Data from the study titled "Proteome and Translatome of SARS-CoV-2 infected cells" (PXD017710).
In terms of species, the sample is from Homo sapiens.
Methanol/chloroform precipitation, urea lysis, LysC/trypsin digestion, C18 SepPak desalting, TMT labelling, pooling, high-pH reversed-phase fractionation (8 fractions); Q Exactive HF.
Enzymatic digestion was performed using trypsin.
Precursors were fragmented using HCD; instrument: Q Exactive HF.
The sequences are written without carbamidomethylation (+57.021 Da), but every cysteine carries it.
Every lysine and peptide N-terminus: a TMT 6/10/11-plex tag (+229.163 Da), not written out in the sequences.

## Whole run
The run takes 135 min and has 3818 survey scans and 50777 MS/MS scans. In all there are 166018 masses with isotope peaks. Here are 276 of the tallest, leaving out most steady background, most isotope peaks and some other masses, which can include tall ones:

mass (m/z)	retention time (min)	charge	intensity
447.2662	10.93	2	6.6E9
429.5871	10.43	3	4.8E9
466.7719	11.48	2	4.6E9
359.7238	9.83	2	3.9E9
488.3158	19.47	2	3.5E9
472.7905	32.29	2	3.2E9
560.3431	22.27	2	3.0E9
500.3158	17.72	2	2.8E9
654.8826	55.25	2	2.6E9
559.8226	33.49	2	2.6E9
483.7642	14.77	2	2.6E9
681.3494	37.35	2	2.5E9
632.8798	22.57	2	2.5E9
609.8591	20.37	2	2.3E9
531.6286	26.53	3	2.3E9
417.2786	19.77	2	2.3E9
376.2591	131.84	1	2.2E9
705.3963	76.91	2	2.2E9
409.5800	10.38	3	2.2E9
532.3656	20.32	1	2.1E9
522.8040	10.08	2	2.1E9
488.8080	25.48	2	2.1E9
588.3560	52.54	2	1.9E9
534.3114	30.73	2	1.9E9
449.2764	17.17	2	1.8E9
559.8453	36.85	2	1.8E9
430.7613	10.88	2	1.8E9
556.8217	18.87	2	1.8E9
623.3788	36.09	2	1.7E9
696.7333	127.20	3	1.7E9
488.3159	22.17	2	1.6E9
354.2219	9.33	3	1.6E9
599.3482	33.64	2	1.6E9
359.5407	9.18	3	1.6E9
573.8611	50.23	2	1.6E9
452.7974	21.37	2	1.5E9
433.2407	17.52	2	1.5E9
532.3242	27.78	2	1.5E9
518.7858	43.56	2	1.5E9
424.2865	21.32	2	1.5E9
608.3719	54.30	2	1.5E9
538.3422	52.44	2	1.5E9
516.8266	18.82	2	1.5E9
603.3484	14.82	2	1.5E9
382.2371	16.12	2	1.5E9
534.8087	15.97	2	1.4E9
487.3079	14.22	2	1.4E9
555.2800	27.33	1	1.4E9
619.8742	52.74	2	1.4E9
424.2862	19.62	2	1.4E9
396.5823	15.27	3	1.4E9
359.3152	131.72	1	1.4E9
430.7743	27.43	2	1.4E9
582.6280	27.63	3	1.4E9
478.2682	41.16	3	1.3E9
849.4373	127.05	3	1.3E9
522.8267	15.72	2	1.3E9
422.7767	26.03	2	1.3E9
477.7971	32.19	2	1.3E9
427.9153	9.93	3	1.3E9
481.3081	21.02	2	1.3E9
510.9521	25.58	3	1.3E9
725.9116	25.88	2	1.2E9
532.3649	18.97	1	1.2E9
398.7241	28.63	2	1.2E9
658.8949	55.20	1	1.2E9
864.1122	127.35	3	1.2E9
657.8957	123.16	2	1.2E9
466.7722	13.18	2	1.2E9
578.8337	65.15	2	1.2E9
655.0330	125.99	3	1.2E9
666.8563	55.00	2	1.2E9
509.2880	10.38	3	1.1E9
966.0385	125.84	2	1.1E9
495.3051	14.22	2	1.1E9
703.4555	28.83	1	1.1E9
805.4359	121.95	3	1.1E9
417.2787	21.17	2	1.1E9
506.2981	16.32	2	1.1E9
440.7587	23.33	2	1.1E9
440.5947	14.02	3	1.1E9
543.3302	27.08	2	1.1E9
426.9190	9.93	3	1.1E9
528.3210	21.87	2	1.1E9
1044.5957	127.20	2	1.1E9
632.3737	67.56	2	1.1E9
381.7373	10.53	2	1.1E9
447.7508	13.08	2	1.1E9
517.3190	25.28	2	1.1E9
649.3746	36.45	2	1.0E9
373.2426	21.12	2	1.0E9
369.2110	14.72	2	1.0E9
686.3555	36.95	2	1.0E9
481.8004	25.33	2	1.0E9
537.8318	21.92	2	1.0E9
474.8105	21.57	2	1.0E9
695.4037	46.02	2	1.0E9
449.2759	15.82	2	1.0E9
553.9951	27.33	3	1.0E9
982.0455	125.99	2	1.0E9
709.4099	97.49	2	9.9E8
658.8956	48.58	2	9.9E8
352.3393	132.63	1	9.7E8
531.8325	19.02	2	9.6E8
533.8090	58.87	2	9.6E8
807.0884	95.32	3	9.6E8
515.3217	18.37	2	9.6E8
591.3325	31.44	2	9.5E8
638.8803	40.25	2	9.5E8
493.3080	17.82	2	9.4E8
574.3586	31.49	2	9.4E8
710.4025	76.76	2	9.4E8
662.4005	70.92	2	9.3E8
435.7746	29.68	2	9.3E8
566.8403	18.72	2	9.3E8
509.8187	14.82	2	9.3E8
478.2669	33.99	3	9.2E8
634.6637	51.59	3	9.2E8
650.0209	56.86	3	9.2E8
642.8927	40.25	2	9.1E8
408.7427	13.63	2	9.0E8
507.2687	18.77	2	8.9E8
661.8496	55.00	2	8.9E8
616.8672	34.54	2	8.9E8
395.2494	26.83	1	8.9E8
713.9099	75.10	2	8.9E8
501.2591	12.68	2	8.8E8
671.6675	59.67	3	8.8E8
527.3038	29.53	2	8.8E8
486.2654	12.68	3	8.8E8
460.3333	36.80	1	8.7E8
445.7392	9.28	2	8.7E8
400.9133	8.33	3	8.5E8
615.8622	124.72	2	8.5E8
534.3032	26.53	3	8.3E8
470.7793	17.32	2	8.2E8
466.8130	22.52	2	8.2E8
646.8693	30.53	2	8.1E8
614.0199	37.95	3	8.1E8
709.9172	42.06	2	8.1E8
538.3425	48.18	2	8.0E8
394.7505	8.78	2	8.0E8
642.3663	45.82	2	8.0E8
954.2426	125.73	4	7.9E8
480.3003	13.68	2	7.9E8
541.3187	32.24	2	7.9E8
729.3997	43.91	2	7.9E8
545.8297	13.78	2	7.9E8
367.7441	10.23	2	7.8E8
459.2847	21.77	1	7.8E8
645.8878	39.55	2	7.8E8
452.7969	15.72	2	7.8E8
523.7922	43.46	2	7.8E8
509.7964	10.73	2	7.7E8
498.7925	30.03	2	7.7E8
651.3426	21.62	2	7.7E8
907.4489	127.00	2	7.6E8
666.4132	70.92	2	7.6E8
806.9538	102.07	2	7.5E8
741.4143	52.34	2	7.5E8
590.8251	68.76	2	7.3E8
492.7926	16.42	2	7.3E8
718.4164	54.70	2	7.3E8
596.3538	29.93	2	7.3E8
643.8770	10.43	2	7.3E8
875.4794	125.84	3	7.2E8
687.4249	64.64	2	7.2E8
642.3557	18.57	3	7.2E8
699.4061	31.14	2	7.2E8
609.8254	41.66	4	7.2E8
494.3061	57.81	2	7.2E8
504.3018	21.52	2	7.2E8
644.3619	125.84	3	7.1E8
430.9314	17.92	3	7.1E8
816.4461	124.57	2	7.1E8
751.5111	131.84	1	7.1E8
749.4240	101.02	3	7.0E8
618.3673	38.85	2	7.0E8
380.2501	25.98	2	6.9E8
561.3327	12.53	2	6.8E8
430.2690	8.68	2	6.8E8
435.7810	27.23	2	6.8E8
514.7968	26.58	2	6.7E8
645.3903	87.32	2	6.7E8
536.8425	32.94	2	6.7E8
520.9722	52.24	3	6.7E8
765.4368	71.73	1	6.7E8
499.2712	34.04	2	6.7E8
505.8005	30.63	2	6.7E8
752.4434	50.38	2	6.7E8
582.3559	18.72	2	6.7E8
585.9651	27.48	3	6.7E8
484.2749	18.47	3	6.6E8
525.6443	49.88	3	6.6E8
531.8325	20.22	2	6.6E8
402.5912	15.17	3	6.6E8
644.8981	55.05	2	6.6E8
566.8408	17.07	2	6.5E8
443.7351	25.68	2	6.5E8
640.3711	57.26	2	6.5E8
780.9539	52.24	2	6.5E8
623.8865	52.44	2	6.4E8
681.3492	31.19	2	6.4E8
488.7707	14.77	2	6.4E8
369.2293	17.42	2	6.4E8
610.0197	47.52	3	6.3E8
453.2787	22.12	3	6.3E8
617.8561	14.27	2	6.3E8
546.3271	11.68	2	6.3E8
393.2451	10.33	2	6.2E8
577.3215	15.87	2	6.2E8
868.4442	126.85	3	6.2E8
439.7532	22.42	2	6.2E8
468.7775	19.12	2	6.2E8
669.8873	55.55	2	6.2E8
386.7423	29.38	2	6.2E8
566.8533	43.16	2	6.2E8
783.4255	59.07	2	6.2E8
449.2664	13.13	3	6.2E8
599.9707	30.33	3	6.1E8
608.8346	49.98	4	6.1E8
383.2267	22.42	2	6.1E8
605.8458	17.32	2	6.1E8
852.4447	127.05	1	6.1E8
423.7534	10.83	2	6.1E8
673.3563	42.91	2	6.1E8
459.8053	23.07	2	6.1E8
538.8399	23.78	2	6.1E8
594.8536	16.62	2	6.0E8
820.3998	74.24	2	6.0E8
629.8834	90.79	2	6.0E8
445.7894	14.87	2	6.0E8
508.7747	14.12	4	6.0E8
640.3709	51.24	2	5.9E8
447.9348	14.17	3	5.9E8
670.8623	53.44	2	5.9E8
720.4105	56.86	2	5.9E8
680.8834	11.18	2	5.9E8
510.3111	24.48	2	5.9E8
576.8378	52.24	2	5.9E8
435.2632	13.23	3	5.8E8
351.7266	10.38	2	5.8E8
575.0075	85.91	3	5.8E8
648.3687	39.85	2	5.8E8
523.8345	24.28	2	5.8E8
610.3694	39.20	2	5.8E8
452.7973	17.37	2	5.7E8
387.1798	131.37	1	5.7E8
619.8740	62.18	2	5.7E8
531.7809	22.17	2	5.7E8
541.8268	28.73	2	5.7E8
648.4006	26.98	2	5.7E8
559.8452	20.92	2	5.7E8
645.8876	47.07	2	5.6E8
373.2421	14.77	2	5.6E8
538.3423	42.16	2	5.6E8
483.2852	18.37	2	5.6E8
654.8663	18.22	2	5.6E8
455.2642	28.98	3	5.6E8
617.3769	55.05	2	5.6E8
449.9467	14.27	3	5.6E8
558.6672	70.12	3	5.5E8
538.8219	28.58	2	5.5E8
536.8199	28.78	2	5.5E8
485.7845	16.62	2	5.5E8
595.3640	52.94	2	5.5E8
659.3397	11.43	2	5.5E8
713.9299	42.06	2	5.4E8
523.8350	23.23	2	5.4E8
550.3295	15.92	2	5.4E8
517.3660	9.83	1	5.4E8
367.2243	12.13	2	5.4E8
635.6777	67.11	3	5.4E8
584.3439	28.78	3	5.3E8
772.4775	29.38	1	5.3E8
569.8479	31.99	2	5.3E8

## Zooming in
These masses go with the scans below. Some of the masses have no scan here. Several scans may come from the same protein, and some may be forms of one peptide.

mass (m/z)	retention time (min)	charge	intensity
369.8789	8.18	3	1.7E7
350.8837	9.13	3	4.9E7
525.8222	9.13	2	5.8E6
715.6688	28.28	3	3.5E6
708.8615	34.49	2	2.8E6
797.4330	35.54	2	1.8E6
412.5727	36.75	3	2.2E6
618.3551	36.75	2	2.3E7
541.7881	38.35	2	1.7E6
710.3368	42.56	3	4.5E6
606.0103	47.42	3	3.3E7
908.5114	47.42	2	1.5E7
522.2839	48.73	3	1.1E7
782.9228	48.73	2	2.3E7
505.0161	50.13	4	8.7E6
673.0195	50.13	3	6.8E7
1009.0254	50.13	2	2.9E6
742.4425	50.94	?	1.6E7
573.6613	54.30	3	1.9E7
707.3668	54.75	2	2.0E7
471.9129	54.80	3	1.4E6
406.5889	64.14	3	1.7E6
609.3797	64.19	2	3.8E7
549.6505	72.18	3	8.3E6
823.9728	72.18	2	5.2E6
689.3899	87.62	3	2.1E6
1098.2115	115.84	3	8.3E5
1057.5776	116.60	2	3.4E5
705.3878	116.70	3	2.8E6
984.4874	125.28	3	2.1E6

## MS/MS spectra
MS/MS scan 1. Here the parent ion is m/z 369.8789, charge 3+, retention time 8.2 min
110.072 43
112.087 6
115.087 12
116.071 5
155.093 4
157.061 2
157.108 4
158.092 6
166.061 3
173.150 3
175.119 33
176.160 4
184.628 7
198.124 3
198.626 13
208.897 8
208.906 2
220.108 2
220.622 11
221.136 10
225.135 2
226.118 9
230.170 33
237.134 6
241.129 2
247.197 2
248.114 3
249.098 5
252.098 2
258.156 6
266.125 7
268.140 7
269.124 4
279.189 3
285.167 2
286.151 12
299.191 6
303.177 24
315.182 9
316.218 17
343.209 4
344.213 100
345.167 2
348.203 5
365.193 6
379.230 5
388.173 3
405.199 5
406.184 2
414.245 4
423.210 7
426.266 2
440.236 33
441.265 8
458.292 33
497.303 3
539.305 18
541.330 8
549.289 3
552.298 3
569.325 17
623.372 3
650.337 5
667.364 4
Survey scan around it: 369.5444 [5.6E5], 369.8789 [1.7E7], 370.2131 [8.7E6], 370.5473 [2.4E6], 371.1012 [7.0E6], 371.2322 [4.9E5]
What each peak is: 344.213 (b1), 110.072 (immonium H), 175.119 (y1), 230.170 (cleaved tag), 440.236 (y3), 303.177 (y2), 539.305 (y4), 316.218 (a1), 569.325 (b3), 286.151 (y2-NH3), 220.622 (y3^2), 226.118 (int(PQ)), 541.330 (a3), 441.265 (b2), 266.125 (int(HQ)), 423.210 (y3-NH3), 365.193 (int(QVH)), 237.134 (int(VH)), 158.092 (y1-NH3), 112.087 (immonium R-NH3), 650.337 (y5-NH3), 667.364 (y5), 157.108 (y1-H2O), 198.124 (int(PQ-CO)), 552.298 (b3-NH3), 285.167 (y2-H2O)
Putative peptide: NPQVHQR (0.99)
Source protein: Platelet-activating factor acetylhydrolase 2, cytoplasmic (PAFAH2, Q99487)

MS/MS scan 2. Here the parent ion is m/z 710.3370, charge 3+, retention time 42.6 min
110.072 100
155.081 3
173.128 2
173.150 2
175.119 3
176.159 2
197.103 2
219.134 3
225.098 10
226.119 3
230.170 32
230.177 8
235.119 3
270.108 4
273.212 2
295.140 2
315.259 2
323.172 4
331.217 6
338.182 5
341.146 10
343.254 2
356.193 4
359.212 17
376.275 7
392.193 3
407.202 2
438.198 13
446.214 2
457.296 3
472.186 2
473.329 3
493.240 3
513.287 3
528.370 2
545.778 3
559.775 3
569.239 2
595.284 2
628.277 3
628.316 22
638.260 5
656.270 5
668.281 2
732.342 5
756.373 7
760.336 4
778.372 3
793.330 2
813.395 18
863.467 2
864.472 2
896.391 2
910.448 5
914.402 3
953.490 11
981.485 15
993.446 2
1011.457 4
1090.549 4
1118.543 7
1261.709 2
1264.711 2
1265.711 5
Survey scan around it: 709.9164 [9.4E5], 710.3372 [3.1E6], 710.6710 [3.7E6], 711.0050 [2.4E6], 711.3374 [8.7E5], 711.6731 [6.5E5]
What each peak is: 110.072 (immonium H), 230.170 (cleaved tag), 628.316 (b4), 813.395 (b6), 359.212 (b1), 981.485 (b8), 438.198 (int(PPGAD)), 953.490 (a8), 341.146 (int(PGAD)), 225.098 (int(SH)), 1118.543 (b9), 756.373 (b5), 331.217 (a1), 338.182 (y3-H2O), 910.448 (b7), 270.108 (int(PGD)), 356.193 (y3), 760.336 (y7), 323.172 (int(PPGA)), 1090.549 (a9), 1011.457 (y10), 778.372 (b14^2), 226.119 (int(GPA)), 914.402 (y9), 155.081 (int(PG)), 235.119 (int(HP)), 559.775 (b9^2), 513.287 (b3), 219.134 (y2), 197.103 (int(SH-CO)), 993.446 (y10-H2O), 569.239 (int(PPGADM)), 472.186 (int(PGADM)), 896.391 (y9-H2O)
Putative peptide: EPGDQGPAHPPGADMSHSL (0.99)
Source protein: Small ribosomal subunit protein uS2m (MRPS2, Q9Y399)

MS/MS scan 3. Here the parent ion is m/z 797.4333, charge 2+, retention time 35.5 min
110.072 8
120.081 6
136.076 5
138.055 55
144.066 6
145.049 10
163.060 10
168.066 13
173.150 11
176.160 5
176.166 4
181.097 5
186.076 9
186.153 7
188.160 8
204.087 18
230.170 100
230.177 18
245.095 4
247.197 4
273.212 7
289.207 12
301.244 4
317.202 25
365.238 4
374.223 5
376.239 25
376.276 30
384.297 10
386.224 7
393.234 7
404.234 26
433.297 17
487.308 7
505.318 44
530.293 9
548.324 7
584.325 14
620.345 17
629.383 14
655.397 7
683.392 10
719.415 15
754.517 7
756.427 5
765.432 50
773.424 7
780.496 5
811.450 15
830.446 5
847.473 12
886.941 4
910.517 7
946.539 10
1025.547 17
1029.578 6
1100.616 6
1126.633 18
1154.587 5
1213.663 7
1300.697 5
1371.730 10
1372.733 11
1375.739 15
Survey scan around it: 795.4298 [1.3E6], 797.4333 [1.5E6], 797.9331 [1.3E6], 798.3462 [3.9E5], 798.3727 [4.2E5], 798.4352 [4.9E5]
What each peak is: 230.170 (cleaved tag), 765.432 (precursor-CH4SO^2), 505.318 (y2), 376.276 (y1), 404.234 (b2), 317.202 (b1), 376.239 (a2), 1126.633 (y8-CH4SO), 620.345 (y3), 1025.547 (b8-CH4SO), 719.415 (y4), 811.450 (b6-CH4SO), 584.325 (b4-CH4SO), 847.473 (y5), 289.207 (a1), 683.392 (b5-CH4SO), 946.539 (y6), 1213.663 (y9-CH4SO), 910.517 (b7-CH4SO), 487.308 (y2-H2O), 386.224 (b2-H2O), 1029.578 (y7-CH4SO), 1154.587 (b9-CH4SO), 830.446 (y5-NH3)
Putative peptide: SSPM[+15.9949]VQVDEK (0.99)
Source protein: La-related protein 4 (LARP4, Q71RC2)

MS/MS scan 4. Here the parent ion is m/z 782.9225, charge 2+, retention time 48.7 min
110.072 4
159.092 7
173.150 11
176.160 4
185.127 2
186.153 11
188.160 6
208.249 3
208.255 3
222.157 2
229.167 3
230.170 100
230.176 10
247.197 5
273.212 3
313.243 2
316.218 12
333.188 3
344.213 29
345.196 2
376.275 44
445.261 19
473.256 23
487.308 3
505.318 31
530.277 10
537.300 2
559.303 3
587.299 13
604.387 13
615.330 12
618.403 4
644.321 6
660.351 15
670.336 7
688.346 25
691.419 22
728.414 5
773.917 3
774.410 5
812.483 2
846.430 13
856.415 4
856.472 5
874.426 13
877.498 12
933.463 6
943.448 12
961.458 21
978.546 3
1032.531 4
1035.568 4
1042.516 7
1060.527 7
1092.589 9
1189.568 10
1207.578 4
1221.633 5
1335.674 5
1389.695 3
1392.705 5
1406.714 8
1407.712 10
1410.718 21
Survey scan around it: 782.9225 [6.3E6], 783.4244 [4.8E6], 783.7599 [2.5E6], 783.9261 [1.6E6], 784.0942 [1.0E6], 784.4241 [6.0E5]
What each peak is: 230.170 (cleaved tag), 376.275 (y1), 505.318 (y2), 344.213 (b1), 688.346 (b5), 473.256 (b2), 691.419 (y4), 961.458 (b7), 445.261 (a2), 660.351 (a5), 846.430 (a6), 587.299 (b4), 874.426 (b6), 604.387 (y3), 943.448 (b7-H2O), 877.498 (y5), 316.218 (a1), 1189.568 (b9), 530.277 (b3), 1092.589 (y8), 1042.516 (b8-H2O), 159.092 (immonium W), 1060.527 (b8), 670.336 (b5-H2O), 933.463 (a7), 1221.633 (y9), 774.410 (precursor-NH3^2), 1032.531 (a8), 856.415 (b6-H2O), 1035.568 (y7), 773.917 (precursor-H2O^2), 978.546 (y6), 487.308 (y2-H2O), 559.303 (a4)
Putative peptide: NEGGTWSVEK (0.99)
Source protein: Methanethiol oxidase (SELENBP1, Q13228)

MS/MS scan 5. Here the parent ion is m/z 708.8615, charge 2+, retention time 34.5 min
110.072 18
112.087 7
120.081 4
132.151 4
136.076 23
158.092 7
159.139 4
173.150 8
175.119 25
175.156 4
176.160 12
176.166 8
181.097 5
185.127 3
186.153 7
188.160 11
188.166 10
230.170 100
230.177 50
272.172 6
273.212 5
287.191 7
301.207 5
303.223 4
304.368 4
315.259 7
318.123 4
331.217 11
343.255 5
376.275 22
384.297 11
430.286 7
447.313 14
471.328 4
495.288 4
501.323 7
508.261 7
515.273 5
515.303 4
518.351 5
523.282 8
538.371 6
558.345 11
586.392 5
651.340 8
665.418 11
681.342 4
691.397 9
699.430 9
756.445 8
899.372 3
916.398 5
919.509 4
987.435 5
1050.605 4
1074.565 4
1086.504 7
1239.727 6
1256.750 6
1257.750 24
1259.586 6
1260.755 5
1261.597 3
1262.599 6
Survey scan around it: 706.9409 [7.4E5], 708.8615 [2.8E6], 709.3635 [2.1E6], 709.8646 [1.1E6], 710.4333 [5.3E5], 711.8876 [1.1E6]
What each peak is: 230.170 (cleaved tag), 175.119 (y1), 136.076 (immonium Y), 331.217 (b1), 558.345 (b4), 756.445 (b6), 158.092 (y1-NH3), 501.323 (b3), 430.286 (b2), 1086.504 (y9), 112.087 (immonium R-NH3), 916.398 (y7), 987.435 (y8), 303.223 (a1), 919.509 (b7), 318.123 (y2-NH3), 899.372 (y7-NH3)
Putative peptide: TVAGPTYYCR (0.99)
Source protein: Protein FAM83H (FAM83H, Q6ZRV2)

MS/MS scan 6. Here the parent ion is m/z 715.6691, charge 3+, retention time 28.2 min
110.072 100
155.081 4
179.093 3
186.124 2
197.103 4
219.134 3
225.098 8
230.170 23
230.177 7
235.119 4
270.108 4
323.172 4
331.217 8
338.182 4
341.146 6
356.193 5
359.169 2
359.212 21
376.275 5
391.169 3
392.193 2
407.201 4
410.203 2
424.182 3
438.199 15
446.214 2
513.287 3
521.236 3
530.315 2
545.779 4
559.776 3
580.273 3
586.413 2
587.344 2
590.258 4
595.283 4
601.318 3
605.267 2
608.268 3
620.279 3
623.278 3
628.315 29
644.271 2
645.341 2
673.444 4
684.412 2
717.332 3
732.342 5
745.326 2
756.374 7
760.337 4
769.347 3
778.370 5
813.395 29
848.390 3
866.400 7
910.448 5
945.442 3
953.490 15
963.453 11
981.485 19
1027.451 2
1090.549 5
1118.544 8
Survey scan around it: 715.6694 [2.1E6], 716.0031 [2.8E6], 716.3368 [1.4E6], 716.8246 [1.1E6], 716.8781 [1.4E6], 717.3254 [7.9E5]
Compared with scan 2, this peptide measures about 16.00 Da heavier. The peaks in common include scan 2's b6, b7, b8, b9, b9^2, b14^2, y2 and y3. Moved by the same mass: that scan's y10 to 1027.451.
What each peak is: 110.072 (immonium H), 628.315 (b4), 813.395 (b6), 230.170 (cleaved tag), 359.212 (b1), 981.485 (b8), 438.199 (int(PPGAD)), 953.490 (a8), 963.453 (y10-CH4SO), 331.217 (a1), 1118.544 (b9), 225.098 (int(SH)), 756.374 (b5), 866.400 (y9-CH4SO), 341.146 (int(PGAD)), 356.193 (y3), 1090.549 (a9), 778.370 (b14^2), 910.448 (b7), 338.182 (y3-H2O), 270.108 (int(PGD)), 235.119 (int(HP)), 155.081 (int(PG)), 590.258 (y5), 197.103 (int(SH-CO)), 323.172 (int(PPGA)), 513.287 (b3), 559.776 (b9^2), 769.347 (y8-CH4SO), 219.134 (y2), 1027.451 (y10)
Putative peptide: EPGDQGPAHPPGADM[+15.9949]SHSL (0.99)
Source protein: Small ribosomal subunit protein uS2m (MRPS2, Q9Y399)

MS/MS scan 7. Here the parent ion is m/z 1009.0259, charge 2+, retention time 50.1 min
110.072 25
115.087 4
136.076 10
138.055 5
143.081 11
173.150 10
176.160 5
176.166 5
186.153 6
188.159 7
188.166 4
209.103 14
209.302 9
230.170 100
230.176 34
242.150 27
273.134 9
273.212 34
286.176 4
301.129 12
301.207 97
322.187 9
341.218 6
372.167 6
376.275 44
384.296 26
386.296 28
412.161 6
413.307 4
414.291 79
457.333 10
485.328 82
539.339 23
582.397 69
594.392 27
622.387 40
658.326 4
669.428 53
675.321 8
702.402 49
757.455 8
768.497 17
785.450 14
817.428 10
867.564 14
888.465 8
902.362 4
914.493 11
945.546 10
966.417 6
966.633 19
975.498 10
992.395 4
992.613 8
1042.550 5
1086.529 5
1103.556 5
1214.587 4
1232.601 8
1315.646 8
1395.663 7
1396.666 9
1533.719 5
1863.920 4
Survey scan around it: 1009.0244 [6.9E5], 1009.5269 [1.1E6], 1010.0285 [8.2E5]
What each peak is: 230.170 (cleaved tag), 301.207 (b1), 485.328 (b3), 414.291 (b2), 702.402 (y3), 376.275 (y1), 622.387 (b4), 273.212 (a1), 386.296 (a2), 594.392 (a4), 110.072 (immonium H), 539.339 (y2), 209.103 (int(AH)), 785.450 (b5), 301.129 (int(HY)), 914.493 (b6), 457.333 (a3), 817.428 (y4), 136.076 (immonium Y), 975.498 (y6), 273.134 (int(HY-CO)), 322.187 (int(IAH)), 1396.666 (y9 M+1), 757.455 (a5), 888.465 (y5), 1315.646 (b10), 1232.601 (y8), 1395.663 (y9), 372.167 (int(AHY)), 1086.529 (y7-NH3), 1042.550 (b7), 1103.556 (y7), 1214.587 (y8-H2O), 658.326 (b10^2)
Putative peptide: AIAHYEQSADYYK (0.99)
Source protein: Alpha-soluble NSF attachment protein (NAPA, P54920) (or a close relative)

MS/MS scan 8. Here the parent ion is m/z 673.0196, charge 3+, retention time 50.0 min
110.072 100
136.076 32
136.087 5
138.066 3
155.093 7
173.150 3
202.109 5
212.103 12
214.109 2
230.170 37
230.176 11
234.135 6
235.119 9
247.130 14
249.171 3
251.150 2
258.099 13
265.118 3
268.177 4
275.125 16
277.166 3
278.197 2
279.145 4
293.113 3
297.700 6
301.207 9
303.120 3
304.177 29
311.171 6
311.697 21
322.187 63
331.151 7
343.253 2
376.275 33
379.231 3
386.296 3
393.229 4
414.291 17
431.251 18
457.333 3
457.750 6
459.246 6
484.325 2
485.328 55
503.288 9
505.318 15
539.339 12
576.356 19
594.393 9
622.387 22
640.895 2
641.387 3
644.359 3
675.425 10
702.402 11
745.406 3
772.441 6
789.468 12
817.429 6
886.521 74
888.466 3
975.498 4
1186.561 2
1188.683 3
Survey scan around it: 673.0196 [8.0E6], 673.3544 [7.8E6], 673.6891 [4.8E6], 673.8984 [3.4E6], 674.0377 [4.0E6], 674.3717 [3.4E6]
The same neutral mass as scan 7, at another charge and at about the same time. Recurring here: that scan's b3, b4, y1, y2, y3, y4, y5 and y6.
What each peak is: 110.072 (immonium H), 322.187 (int(IAH)), 485.328 (b3), 230.170 (cleaved tag), 376.275 (y1), 136.076 (immonium Y), 622.387 (b4), 311.697 (b4^2), 414.291 (b2), 539.339 (y2), 702.402 (y3), 594.393 (a4), 301.207 (b1), 457.750 (b6^2), 817.429 (y4), 975.498 (y6), 393.229 (b5^2), 386.296 (a2), 457.333 (a3), 888.466 (y5), 265.118 (int(YE-CO)), 293.113 (int(YE))
Putative peptide: AIAHYEQSADYYK (0.99)
Source protein: Alpha-soluble NSF attachment protein (NAPA, P54920) (or a close relative)

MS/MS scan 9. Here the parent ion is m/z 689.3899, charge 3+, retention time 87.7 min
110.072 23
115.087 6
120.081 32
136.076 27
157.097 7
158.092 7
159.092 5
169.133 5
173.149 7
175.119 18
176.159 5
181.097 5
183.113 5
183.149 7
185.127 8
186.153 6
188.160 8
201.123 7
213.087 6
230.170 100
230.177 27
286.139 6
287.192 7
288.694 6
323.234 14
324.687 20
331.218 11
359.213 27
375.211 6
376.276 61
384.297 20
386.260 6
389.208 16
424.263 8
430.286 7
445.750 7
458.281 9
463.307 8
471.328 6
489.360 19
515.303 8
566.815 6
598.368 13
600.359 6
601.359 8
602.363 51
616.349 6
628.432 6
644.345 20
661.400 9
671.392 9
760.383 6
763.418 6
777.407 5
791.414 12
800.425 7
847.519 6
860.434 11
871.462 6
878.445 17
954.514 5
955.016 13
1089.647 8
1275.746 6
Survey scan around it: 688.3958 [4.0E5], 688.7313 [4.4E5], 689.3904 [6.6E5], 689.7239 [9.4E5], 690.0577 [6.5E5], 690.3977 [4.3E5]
What each peak is: 230.170 (cleaved tag), 376.276 (y1), 120.081 (immonium F), 359.213 (b1), 644.345 (b4), 489.360 (y2), 878.445 (b6), 323.234 (y3^2), 791.414 (b5), 331.218 (a1), 860.434 (b6-H2O), 458.281 (b2), 1089.647 (y7), 424.263 (y5^2), 515.303 (b3), 430.286 (a2), 763.418 (a5), 616.349 (a4), 286.139 (int(VGE)), 628.432 (y3-NH3), 1275.746 (y9), 847.519 (y5)
Putative peptide: EVGEFSVLESDRLK (0.99)
Source protein: Synaptotagmin-like protein 2 (SYTL2, Q9HCH5)

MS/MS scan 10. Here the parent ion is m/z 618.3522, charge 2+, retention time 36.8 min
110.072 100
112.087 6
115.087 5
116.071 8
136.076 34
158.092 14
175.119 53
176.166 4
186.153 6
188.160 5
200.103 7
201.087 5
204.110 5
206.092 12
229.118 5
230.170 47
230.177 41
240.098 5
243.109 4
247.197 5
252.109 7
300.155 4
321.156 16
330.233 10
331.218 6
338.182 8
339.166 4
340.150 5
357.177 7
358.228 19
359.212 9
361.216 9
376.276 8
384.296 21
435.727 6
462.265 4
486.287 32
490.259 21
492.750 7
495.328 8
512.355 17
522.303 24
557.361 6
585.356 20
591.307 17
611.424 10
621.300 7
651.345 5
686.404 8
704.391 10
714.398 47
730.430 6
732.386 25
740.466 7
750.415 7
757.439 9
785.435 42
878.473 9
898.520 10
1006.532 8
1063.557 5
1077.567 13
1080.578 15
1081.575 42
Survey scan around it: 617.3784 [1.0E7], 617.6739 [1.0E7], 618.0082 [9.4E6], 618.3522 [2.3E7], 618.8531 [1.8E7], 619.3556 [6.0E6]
What each peak is: 175.119 (y1), 230.170 (cleaved tag), 714.398 (b4), 785.435 (b5), 136.076 (immonium Y), 486.287 (b2), 522.303 (y4), 585.356 (b3), 358.228 (b1), 321.156 (y2-NH3), 158.092 (y1-NH3), 898.520 (b6), 330.233 (a1), 757.439 (a5), 878.473 (y7), 338.182 (y2), 686.404 (a4), 357.177 (int(QVE)), 750.415 (y6), 112.087 (immonium R-NH3), 557.361 (a3), 651.345 (y5), 339.166 (int(QVE-H2O)), 300.155 (int(VEA))
Putative peptide: QQVEALYR (0.99)
Source protein: Small ribosomal subunit protein uS2m (MRPS2, Q9Y399)

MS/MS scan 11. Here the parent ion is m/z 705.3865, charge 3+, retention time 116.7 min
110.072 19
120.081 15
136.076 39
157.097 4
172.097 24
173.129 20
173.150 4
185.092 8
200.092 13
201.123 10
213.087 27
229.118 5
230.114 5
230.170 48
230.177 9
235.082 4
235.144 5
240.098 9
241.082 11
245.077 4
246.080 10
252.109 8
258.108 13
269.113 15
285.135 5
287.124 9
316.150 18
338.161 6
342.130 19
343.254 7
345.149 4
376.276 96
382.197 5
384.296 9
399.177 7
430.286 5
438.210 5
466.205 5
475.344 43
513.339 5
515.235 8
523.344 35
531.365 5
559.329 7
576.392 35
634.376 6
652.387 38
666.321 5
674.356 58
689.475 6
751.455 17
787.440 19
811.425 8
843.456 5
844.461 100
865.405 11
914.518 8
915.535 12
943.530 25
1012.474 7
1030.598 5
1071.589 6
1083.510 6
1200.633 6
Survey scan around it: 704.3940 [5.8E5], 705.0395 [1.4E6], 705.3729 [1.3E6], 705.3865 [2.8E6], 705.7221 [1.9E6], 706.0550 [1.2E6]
What each peak is: 844.461 (b6), 376.276 (y1), 674.356 (b4), 230.170 (cleaved tag), 136.076 (immonium Y), 652.387 (y3), 523.344 (y2), 943.530 (b7), 787.440 (b5), 751.455 (y4), 120.081 (immonium F), 258.108 (int(QE)), 915.535 (a7), 201.123 (int(DL-CO)), 240.098 (int(QE-H2O)), 914.518 (y5), 343.254 (b1), 559.329 (b3), 1200.633 (b9), 1071.589 (b8), 634.376 (y3-H2O), 430.286 (b2), 229.118 (int(DL)), 230.114 (int(QE-CO)), 157.097 (int(GV)), 245.077 (int(ED))
Putative peptide: LSEDLGVQEYVEFK (0.99)
Source protein: GDP-Man:Man(3)GlcNAc(2)-PP-Dol alpha-1,2-mannosyltransferase (ALG11, Q2TAA5)

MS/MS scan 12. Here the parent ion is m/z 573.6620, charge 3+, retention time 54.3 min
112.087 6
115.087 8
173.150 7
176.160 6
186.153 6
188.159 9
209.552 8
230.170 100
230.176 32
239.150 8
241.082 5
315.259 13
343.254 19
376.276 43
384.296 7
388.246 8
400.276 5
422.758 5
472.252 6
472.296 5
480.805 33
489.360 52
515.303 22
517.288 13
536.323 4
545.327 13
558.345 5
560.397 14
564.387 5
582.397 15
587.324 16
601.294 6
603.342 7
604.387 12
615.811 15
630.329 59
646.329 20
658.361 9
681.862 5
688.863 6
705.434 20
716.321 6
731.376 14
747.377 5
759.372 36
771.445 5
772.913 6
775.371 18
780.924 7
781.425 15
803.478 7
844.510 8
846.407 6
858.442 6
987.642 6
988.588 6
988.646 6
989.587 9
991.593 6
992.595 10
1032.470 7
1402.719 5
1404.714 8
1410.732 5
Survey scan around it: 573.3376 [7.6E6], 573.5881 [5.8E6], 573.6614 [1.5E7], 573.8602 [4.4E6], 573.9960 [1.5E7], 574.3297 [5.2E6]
What each peak is: 230.170 (cleaved tag), 630.329 (b4), 489.360 (y2), 376.276 (y1), 759.372 (b5), 480.805 (y6^2), 515.303 (b3), 705.434 (y4), 343.254 (b1), 615.811 (b9^2), 731.376 (a5), 315.259 (a1), 545.327 (y7^2), 604.387 (y3), 844.510 (y5-NH3), 472.252 (int(VRTD)), 688.863 (y10^2), 858.442 (b6), 112.087 (immonium R-NH3), 422.758 (y5-NH3^2), 472.296 (y6-NH3^2), 400.276 (b2), 536.323 (y7-H2O^2)
Putative peptide: LGDDEVRTDLK (0.99)
Source protein: Caprin-1 (CAPRIN1, Q14444)

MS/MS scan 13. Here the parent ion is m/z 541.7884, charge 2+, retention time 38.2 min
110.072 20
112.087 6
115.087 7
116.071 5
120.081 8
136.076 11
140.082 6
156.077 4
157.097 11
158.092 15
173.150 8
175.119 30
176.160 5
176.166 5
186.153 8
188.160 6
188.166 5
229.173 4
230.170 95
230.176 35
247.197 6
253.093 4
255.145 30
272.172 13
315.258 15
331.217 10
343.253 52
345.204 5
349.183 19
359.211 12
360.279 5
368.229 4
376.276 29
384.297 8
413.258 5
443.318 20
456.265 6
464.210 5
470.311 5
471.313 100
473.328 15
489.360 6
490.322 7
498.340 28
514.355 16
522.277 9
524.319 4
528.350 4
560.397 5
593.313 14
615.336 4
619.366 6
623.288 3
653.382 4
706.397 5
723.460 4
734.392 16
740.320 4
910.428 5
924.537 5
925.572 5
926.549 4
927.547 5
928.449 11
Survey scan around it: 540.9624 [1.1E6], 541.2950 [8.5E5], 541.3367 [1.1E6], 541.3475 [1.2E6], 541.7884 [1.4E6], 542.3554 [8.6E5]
What each peak is: 230.170 (cleaved tag), 343.253 (b1), 175.119 (y1), 349.183 (y3), 734.392 (b4), 315.258 (a1), 158.092 (y1-NH3), 120.081 (immonium F), 490.322 (b2), 112.087 (immonium R-NH3), 619.366 (b3), 706.397 (a4), 464.210 (y4), 740.320 (y6)
Putative peptide: LFEDSSR (0.98)
Source protein: Citron Rho-interacting kinase (CIT, O14578)

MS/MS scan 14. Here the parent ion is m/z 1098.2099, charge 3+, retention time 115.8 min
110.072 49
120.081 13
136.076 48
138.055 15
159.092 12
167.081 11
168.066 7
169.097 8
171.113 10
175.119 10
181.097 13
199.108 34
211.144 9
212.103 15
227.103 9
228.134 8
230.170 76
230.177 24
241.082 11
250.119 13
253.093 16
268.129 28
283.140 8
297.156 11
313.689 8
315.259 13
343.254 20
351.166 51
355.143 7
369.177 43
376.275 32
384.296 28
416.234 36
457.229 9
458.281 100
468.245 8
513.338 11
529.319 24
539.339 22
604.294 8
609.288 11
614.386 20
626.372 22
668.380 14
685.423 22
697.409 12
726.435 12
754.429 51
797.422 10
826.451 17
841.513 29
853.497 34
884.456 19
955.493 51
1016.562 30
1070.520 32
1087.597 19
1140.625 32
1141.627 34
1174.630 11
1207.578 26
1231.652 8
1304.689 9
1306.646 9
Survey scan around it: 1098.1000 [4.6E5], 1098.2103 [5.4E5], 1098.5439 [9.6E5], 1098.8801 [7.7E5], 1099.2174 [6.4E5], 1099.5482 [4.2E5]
What each peak is: 458.281 (b2), 230.170 (cleaved tag), 955.493 (y6), 754.429 (b5), 110.072 (immonium H), 136.076 (immonium Y), 853.497 (b6), 1070.520 (y7), 376.275 (y1), 1016.562 (b7), 1207.578 (y8), 626.372 (b4), 539.339 (y2), 343.254 (b1), 1087.597 (b8), 884.456 (y5), 253.093 (int(HD)), 212.103 (int(PN)), 668.380 (y3), 315.259 (a1), 159.092 (immonium W), 726.435 (a5), 297.156 (int(PAQ)), 1174.630 (b9), 171.113 (int(AV)), 797.422 (y4), 1306.646 (y9), 169.097 (int(PA)), 283.140 (int(PNA)), 604.294 (y8^2), 228.134 (int(QV)), 1231.652 (b10)
Putative peptide: LDPAQVYASGPNAWDTAVHDASEEYK (0.99)
Source protein: Transmembrane protein 222 (TMEM222, Q9H0R3)

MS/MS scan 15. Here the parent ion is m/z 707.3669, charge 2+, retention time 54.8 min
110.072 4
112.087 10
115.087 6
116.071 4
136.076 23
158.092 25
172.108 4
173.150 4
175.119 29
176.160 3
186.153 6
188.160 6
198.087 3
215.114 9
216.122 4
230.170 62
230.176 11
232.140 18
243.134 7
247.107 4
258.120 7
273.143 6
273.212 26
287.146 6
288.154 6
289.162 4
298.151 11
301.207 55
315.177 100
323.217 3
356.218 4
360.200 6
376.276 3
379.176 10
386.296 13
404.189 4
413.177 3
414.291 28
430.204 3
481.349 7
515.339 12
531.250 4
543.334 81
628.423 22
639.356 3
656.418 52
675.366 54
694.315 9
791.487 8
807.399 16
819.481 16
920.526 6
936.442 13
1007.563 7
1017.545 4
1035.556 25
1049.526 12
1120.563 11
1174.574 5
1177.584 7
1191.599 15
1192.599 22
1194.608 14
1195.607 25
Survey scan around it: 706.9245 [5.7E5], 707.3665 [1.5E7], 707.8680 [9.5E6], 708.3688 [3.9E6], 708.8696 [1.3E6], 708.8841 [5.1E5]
What each peak is: 315.177 (y3-CH4SO), 543.334 (b3), 230.170 (cleaved tag), 301.207 (b1), 675.366 (precursor-CH4SO^2), 656.418 (b4), 175.119 (y1), 414.291 (b2), 273.212 (a1), 1035.556 (b7), 158.092 (y1-NH3), 136.076 (immonium Y), 628.423 (a4), 232.140 (y2), 819.481 (b5), 807.399 (y7-CH4SO), 936.442 (y8-CH4SO), 386.296 (a2), 1049.526 (y9-CH4SO), 515.339 (a3), 112.087 (immonium R-NH3), 379.176 (y3), 215.114 (y2-NH3), 694.315 (y6-CH4SO), 791.487 (a5), 243.134 (int(IE)), 1007.563 (a7), 920.526 (b6), 531.250 (y5-CH4SO), 356.218 (int(IEI)), 1017.545 (b7-H2O), 430.204 (y4-CH4SO)
Putative peptide: AIEIYTDM[+15.9949]GR (0.99)
Source protein: Alpha-soluble NSF attachment protein (NAPA, P54920)

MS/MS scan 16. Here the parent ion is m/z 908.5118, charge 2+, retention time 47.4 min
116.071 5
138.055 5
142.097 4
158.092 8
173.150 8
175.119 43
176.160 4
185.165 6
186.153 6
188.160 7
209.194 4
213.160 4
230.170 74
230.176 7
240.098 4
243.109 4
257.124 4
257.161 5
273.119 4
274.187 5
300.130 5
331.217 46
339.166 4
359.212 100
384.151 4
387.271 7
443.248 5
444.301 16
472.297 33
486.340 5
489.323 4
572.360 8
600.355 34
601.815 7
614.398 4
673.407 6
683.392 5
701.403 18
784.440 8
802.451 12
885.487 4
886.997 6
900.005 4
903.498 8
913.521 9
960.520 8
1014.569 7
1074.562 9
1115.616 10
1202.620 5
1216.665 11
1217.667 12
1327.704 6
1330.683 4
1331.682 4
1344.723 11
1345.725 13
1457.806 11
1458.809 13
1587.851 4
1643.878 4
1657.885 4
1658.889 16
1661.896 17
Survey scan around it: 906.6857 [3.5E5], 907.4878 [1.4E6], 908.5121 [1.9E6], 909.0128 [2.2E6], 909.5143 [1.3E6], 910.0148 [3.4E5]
What each peak is: 359.212 (b1), 230.170 (cleaved tag), 331.217 (a1), 175.119 (y1), 600.355 (b3), 472.297 (b2), 701.403 (b4), 444.301 (a2), 1458.809 (y13 M+1), 1345.725 (y12 M+1), 802.451 (b5), 1217.667 (y11 M+1), 1216.665 (y11), 1457.806 (y13), 1344.723 (y12), 1115.616 (y10), 913.521 (y8), 1074.562 (b8), 903.498 (b6), 572.360 (a3), 158.092 (y1-NH3), 960.520 (b7), 784.440 (b5-H2O), 1014.569 (y9), 387.271 (y3), 185.165 (int(VL-CO)), 1327.704 (y12-NH3), 673.407 (a4), 683.392 (b4-H2O), 274.187 (y2), 1202.620 (b9), 257.161 (y2-NH3), 300.130 (int(GNQ)), 486.340 (y4), 213.160 (int(VL)), 257.124 (int(QQ)), 273.119 (int(TGN)), 1331.682 (b10 M+1), 1330.683 (b10), 900.005 (precursor-NH3^2), 614.398 (y5), 243.109 (int(NQ)), 885.487 (b6-H2O)
Putative peptide: EIQTTTGNQQVLVR (0.99)
Source protein: Retinol dehydrogenase 11 (RDH11, Q8TC12)

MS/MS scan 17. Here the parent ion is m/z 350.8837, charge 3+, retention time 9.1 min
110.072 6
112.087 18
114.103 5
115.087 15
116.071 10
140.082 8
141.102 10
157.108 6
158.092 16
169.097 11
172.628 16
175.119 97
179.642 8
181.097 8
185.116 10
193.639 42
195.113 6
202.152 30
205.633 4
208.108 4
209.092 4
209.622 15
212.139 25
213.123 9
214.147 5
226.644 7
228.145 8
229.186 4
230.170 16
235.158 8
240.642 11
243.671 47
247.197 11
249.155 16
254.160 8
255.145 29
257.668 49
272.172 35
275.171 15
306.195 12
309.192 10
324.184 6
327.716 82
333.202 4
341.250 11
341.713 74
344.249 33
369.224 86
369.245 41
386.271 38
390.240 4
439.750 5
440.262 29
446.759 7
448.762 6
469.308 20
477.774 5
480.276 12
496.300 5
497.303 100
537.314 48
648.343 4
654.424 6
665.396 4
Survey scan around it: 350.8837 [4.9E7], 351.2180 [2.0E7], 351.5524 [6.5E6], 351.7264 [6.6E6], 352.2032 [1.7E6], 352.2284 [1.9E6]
What each peak is: 497.303 (b2-NH3), 175.119 (y1), 369.224 (y3), 341.713 (b4^2), 257.668 (b2^2), 537.314 (y5), 193.639 (b1^2), 386.271 (b1), 272.172 (y2), 255.145 (y2-NH3), 440.262 (y4), 112.087 (immonium R-NH3), 230.170 (cleaved tag), 158.092 (y1-NH3), 249.155 (b2-NH3^2), 306.195 (b3^2), 169.097 (int(PA)), 141.102 (int(PA-CO)), 185.116 (y3^2), 254.160 (y2-H2O), 157.108 (y1-H2O), 195.113 (int(PP)), 665.396 (b4-NH3), 390.240 (b5^2), 333.202 (b4-NH3^2), 648.343 (y6-NH3)
Putative peptide: RQPAPPR (0.99)
Source protein: Large ribosomal subunit protein eL21 (RPL21, P46778)

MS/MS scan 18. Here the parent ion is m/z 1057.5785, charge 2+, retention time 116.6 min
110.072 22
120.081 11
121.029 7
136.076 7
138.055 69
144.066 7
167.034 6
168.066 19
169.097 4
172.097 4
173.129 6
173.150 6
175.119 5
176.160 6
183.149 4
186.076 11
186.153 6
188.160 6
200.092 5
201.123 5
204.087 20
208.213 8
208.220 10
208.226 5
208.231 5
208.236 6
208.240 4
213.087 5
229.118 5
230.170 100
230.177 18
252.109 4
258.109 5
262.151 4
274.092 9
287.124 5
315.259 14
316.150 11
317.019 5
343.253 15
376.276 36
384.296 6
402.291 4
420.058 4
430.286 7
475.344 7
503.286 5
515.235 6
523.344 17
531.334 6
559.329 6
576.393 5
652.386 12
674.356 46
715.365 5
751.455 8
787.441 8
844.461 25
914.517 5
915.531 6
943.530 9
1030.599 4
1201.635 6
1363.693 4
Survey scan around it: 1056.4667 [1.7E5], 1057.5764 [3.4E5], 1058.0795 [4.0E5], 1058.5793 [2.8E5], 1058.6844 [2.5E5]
The same neutral mass as scan 11, in a different charge state and at about the same time. Recurring here: that scan's b5, b6, b7, y1, y2, y3, y4 and y5.
What each peak is: 230.170 (cleaved tag), 674.356 (b4), 376.276 (y1), 844.461 (b6), 523.344 (y2), 343.253 (b1), 315.259 (a1), 652.386 (y3), 120.081 (immonium F), 943.530 (b7), 751.455 (y4), 787.441 (b5), 136.076 (immonium Y), 430.286 (b2), 559.329 (b3), 915.531 (a7), 531.334 (a3), 914.517 (y5), 402.291 (a2), 1363.693 (b10)
Putative peptide: LSEDLGVQEYVEFK (0.99)
Source protein: GDP-Man:Man(3)GlcNAc(2)-PP-Dol alpha-1,2-mannosyltransferase (ALG11, Q2TAA5)

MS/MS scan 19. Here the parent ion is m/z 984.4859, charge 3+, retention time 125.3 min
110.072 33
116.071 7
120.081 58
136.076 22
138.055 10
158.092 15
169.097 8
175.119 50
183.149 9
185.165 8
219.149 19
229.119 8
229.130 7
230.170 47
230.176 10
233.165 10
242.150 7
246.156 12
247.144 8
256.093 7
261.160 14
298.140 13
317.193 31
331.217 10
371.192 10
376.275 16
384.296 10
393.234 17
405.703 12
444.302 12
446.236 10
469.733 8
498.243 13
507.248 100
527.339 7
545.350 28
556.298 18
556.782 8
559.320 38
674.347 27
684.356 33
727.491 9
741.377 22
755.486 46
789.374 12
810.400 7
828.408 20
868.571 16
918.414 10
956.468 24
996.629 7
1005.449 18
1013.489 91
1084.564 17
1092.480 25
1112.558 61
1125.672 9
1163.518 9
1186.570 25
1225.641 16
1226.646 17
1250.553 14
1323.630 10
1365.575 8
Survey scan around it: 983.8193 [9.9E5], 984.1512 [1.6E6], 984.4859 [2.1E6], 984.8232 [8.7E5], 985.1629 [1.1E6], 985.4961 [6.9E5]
What each peak is: 1013.489 (b7), 1112.558 (b8), 120.081 (immonium F), 175.119 (y1), 230.170 (cleaved tag), 559.320 (y5), 684.356 (b3), 317.193 (y3), 674.347 (y6), 1092.480 (y10), 956.468 (b6), 741.377 (b4), 136.076 (immonium Y), 828.408 (b5), 219.149 (int(FV-CO)), 1005.449 (y9), 556.298 (b2), 1226.646 (b9 M+1), 393.234 (b1), 1084.564 (a8), 1225.641 (b9), 158.092 (y1-NH3), 1250.553 (y12), 261.160 (int(IF)), 246.156 (y2), 789.374 (y7), 446.236 (y4), 233.165 (int(IF-CO)), 918.414 (y8), 1163.518 (y11), 247.144 (int(FV)), 1365.575 (y13), 229.119 (int(LD)), 229.130 (y2-NH3), 810.400 (b5-H2O)
Putative peptide: YYQGSQGVIFVLDSASSEDDLEAAR via the M+2 peak (0.99)
Source protein: ADP-ribosylation factor-like protein 15 (ARL15, Q9NXU5)

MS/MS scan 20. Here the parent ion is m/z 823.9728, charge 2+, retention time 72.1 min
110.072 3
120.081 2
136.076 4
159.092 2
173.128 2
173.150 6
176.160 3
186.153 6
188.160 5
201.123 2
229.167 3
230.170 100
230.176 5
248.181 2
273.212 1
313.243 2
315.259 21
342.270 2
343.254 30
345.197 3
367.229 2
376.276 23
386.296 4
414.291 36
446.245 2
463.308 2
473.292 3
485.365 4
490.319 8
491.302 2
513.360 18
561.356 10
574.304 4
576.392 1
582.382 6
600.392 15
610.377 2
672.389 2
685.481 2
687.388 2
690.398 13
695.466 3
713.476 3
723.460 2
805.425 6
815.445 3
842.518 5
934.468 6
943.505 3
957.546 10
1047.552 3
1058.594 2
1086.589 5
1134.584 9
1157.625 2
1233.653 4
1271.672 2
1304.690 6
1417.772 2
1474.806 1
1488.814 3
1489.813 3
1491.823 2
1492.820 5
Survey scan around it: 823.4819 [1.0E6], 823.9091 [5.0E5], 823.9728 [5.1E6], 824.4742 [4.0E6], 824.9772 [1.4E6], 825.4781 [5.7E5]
What each peak is: 230.170 (cleaved tag), 414.291 (b2), 343.254 (b1), 376.276 (y1), 315.259 (a1), 513.360 (b3), 600.392 (b4), 690.398 (y4), 561.356 (y3), 957.546 (b7), 1134.584 (y8), 490.319 (y2), 1304.690 (y10), 934.468 (y6), 805.425 (y5), 582.382 (b4-H2O), 842.518 (b6), 1086.589 (b8), 485.365 (a3), 1233.653 (y9), 386.296 (a2), 713.476 (b5), 1047.552 (y7), 695.466 (b5-H2O), 473.292 (y2-NH3), 672.389 (y4-H2O), 173.128 (int(SI-CO)), 201.123 (int(SI)), 1271.672 (b10), 685.481 (a5), 1157.625 (b9), 1058.594 (a8)
Putative peptide: IAVSIEDEANK (0.99)
Source protein: Constitutive coactivator of PPAR-gamma-like protein 1 (FAM120A, Q9NZB2)

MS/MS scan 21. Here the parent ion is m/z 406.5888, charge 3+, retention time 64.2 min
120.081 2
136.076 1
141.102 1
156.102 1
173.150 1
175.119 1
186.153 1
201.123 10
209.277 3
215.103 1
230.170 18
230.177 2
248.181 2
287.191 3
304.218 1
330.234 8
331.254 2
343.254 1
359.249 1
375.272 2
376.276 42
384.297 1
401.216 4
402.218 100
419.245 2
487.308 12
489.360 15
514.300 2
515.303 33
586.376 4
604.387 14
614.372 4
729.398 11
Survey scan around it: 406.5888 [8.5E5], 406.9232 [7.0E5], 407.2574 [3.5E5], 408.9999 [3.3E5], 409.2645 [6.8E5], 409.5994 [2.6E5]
What each peak is: 402.218 (b2), 376.276 (y1), 515.303 (b3), 230.170 (cleaved tag), 489.360 (y2), 604.387 (y3), 487.308 (a3), 729.398 (b5), 586.376 (y3-H2O), 614.372 (b4), 287.191 (b1), 359.249 (y1-NH3), 215.103 (int(VD))
Putative peptide: GDIVDIK (0.99)
Source protein: Large ribosomal subunit protein eL21 (RPL21, P46778)

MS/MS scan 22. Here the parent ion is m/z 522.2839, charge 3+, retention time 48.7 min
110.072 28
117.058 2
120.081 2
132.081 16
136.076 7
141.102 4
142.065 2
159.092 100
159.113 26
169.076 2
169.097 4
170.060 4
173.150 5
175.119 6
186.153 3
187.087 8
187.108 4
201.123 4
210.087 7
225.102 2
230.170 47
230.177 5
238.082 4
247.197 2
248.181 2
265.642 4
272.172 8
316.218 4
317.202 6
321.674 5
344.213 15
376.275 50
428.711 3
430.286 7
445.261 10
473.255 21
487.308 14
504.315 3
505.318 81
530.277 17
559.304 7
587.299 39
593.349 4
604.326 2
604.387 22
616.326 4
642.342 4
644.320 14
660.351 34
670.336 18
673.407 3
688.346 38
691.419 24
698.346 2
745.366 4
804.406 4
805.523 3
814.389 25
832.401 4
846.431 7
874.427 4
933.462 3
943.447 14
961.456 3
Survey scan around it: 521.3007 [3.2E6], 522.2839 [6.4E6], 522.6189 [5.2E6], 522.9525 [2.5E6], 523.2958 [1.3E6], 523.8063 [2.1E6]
The same neutral mass as scan 4, in a different charge state and at about the same time. Recurring here: that scan's b4, b5, b6, b7, y1, y2, y3 and y4.
What each peak is: 159.092 (immonium W), 505.318 (y2), 376.275 (y1), 230.170 (cleaved tag), 587.299 (b4), 688.346 (b5), 660.351 (a5), 159.113 (int(SV-CO)), 691.419 (y4), 604.387 (y3), 473.255 (b2), 670.336 (b5-H2O), 530.277 (b3), 344.213 (b1), 943.447 (b7-H2O), 487.308 (y2-H2O), 445.261 (a2), 559.304 (a4), 846.431 (a6), 316.218 (a1), 874.427 (b6), 187.108 (int(SV)), 169.097 (int(SV-H2O)), 933.462 (a7), 961.456 (b7), 673.407 (y4-H2O)
Putative peptide: NEGGTWSVEK (0.99)
Source protein: Methanethiol oxidase (SELENBP1, Q13228)

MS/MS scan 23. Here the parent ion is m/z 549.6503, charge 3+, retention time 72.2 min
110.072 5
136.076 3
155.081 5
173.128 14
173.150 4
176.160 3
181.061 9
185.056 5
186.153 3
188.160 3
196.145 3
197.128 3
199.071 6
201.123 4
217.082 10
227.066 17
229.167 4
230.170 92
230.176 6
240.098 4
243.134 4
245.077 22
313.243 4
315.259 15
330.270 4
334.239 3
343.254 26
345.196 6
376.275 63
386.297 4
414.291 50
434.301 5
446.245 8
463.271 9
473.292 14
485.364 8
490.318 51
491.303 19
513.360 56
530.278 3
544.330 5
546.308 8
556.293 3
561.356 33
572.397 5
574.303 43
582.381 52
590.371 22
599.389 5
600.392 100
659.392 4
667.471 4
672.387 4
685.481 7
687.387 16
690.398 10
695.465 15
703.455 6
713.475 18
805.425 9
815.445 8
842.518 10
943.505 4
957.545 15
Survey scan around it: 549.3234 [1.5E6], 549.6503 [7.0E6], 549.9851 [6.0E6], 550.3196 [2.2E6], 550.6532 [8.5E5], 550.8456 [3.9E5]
Same neutral mass as scan 20, at another charge and at about the same time. Shared peaks include that scan's b5, b6, b7, y1, y2, y3, y4 and y5.
What each peak is: 600.392 (b4), 230.170 (cleaved tag), 376.275 (y1), 513.360 (b3), 582.381 (b4-H2O), 490.318 (y2), 414.291 (b2), 561.356 (y3), 343.254 (b1), 245.077 (int(ED)), 713.475 (b5), 227.066 (int(ED-H2O)), 957.545 (b7), 695.465 (b5-H2O), 315.259 (a1), 473.292 (y2-NH3), 173.128 (int(SI-CO)), 217.082 (int(ED-CO)), 690.398 (y4), 842.518 (b6), 805.425 (y5), 485.364 (a3), 685.481 (a5), 544.330 (y3-NH3), 572.397 (a4), 672.387 (y4-H2O), 243.134 (int(IE)), 386.297 (a2), 201.123 (int(SI))
Putative peptide: IAVSIEDEANK (0.99)
Source protein: Constitutive coactivator of PPAR-gamma-like protein 1 (FAM120A, Q9NZB2)

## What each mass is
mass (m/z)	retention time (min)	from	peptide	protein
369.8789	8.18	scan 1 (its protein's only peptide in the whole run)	NPQVHQR	PAFAH2 (rests on one peptide)
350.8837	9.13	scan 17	RQPAPPR	RPL21
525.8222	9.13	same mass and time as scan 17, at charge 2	RQPAPPR	RPL21
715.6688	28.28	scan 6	EPGDQGPAHPPGADM[+15.9949]SHSL	MRPS2
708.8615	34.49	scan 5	TVAGPTYYCR	FAM83H
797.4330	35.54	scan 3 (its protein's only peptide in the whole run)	SSPM[+15.9949]VQVDEK	LARP4 (rests on one peptide)
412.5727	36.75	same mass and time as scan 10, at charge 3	QQVEALYR	MRPS2
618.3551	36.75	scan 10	QQVEALYR	MRPS2
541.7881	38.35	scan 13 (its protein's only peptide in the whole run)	LFEDSSR	CIT (rests on one peptide)
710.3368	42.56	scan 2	EPGDQGPAHPPGADMSHSL	MRPS2
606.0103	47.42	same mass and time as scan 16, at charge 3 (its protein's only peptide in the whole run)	EIQTTTGNQQVLVR	RDH11 (rests on one peptide)
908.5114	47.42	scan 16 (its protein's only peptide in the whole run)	EIQTTTGNQQVLVR	RDH11 (rests on one peptide)
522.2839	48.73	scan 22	NEGGTWSVEK	SELENBP1
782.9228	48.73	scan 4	NEGGTWSVEK	SELENBP1
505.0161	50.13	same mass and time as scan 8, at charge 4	AIAHYEQSADYYK	NAPA (or a close relative)
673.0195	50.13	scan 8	AIAHYEQSADYYK	NAPA (or a close relative)
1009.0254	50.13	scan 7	AIAHYEQSADYYK	NAPA (or a close relative)
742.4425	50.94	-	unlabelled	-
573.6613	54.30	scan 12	LGDDEVRTDLK	CAPRIN1
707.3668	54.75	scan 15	AIEIYTDM[+15.9949]GR	NAPA
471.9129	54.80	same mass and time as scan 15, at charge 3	AIEIYTDM[+15.9949]GR	NAPA
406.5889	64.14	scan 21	GDIVDIK	RPL21
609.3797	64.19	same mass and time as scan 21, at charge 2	GDIVDIK	RPL21
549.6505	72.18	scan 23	IAVSIEDEANK	FAM120A
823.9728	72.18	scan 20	IAVSIEDEANK	FAM120A
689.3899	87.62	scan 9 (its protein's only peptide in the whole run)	EVGEFSVLESDRLK	SYTL2 (rests on one peptide)
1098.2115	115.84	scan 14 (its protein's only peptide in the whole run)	LDPAQVYASGPNAWDTAVHDASEEYK	TMEM222 (rests on one peptide)
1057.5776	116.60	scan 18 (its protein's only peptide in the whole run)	LSEDLGVQEYVEFK	ALG11 (rests on one peptide)
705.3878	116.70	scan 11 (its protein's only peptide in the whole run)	LSEDLGVQEYVEFK	ALG11 (rests on one peptide)
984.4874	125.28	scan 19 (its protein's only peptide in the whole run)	YYQGSQGVIFVLDSASSEDDLEAAR via the M+2 peak	ARL15 (rests on one peptide)

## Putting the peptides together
- Scans 2, 6 and 10: 2 peptides of Small ribosomal subunit protein uS2m (MRPS2, Q9Y399). These scans cover residues 265-272 and 278-296 of its 296 residues.
- Scans 7, 8 and 15: 2 peptides of Alpha-soluble NSF attachment protein (NAPA, P54920). These scans cover residues 107-116 and 141-153 of its 295 residues. 1 of the peptides could also come from a close relative.
- Scans 17 and 21: 2 peptides of Large ribosomal subunit protein eL21 (RPL21, P46778). These scans cover residues 37-43 and 130-136 of its 160 residues.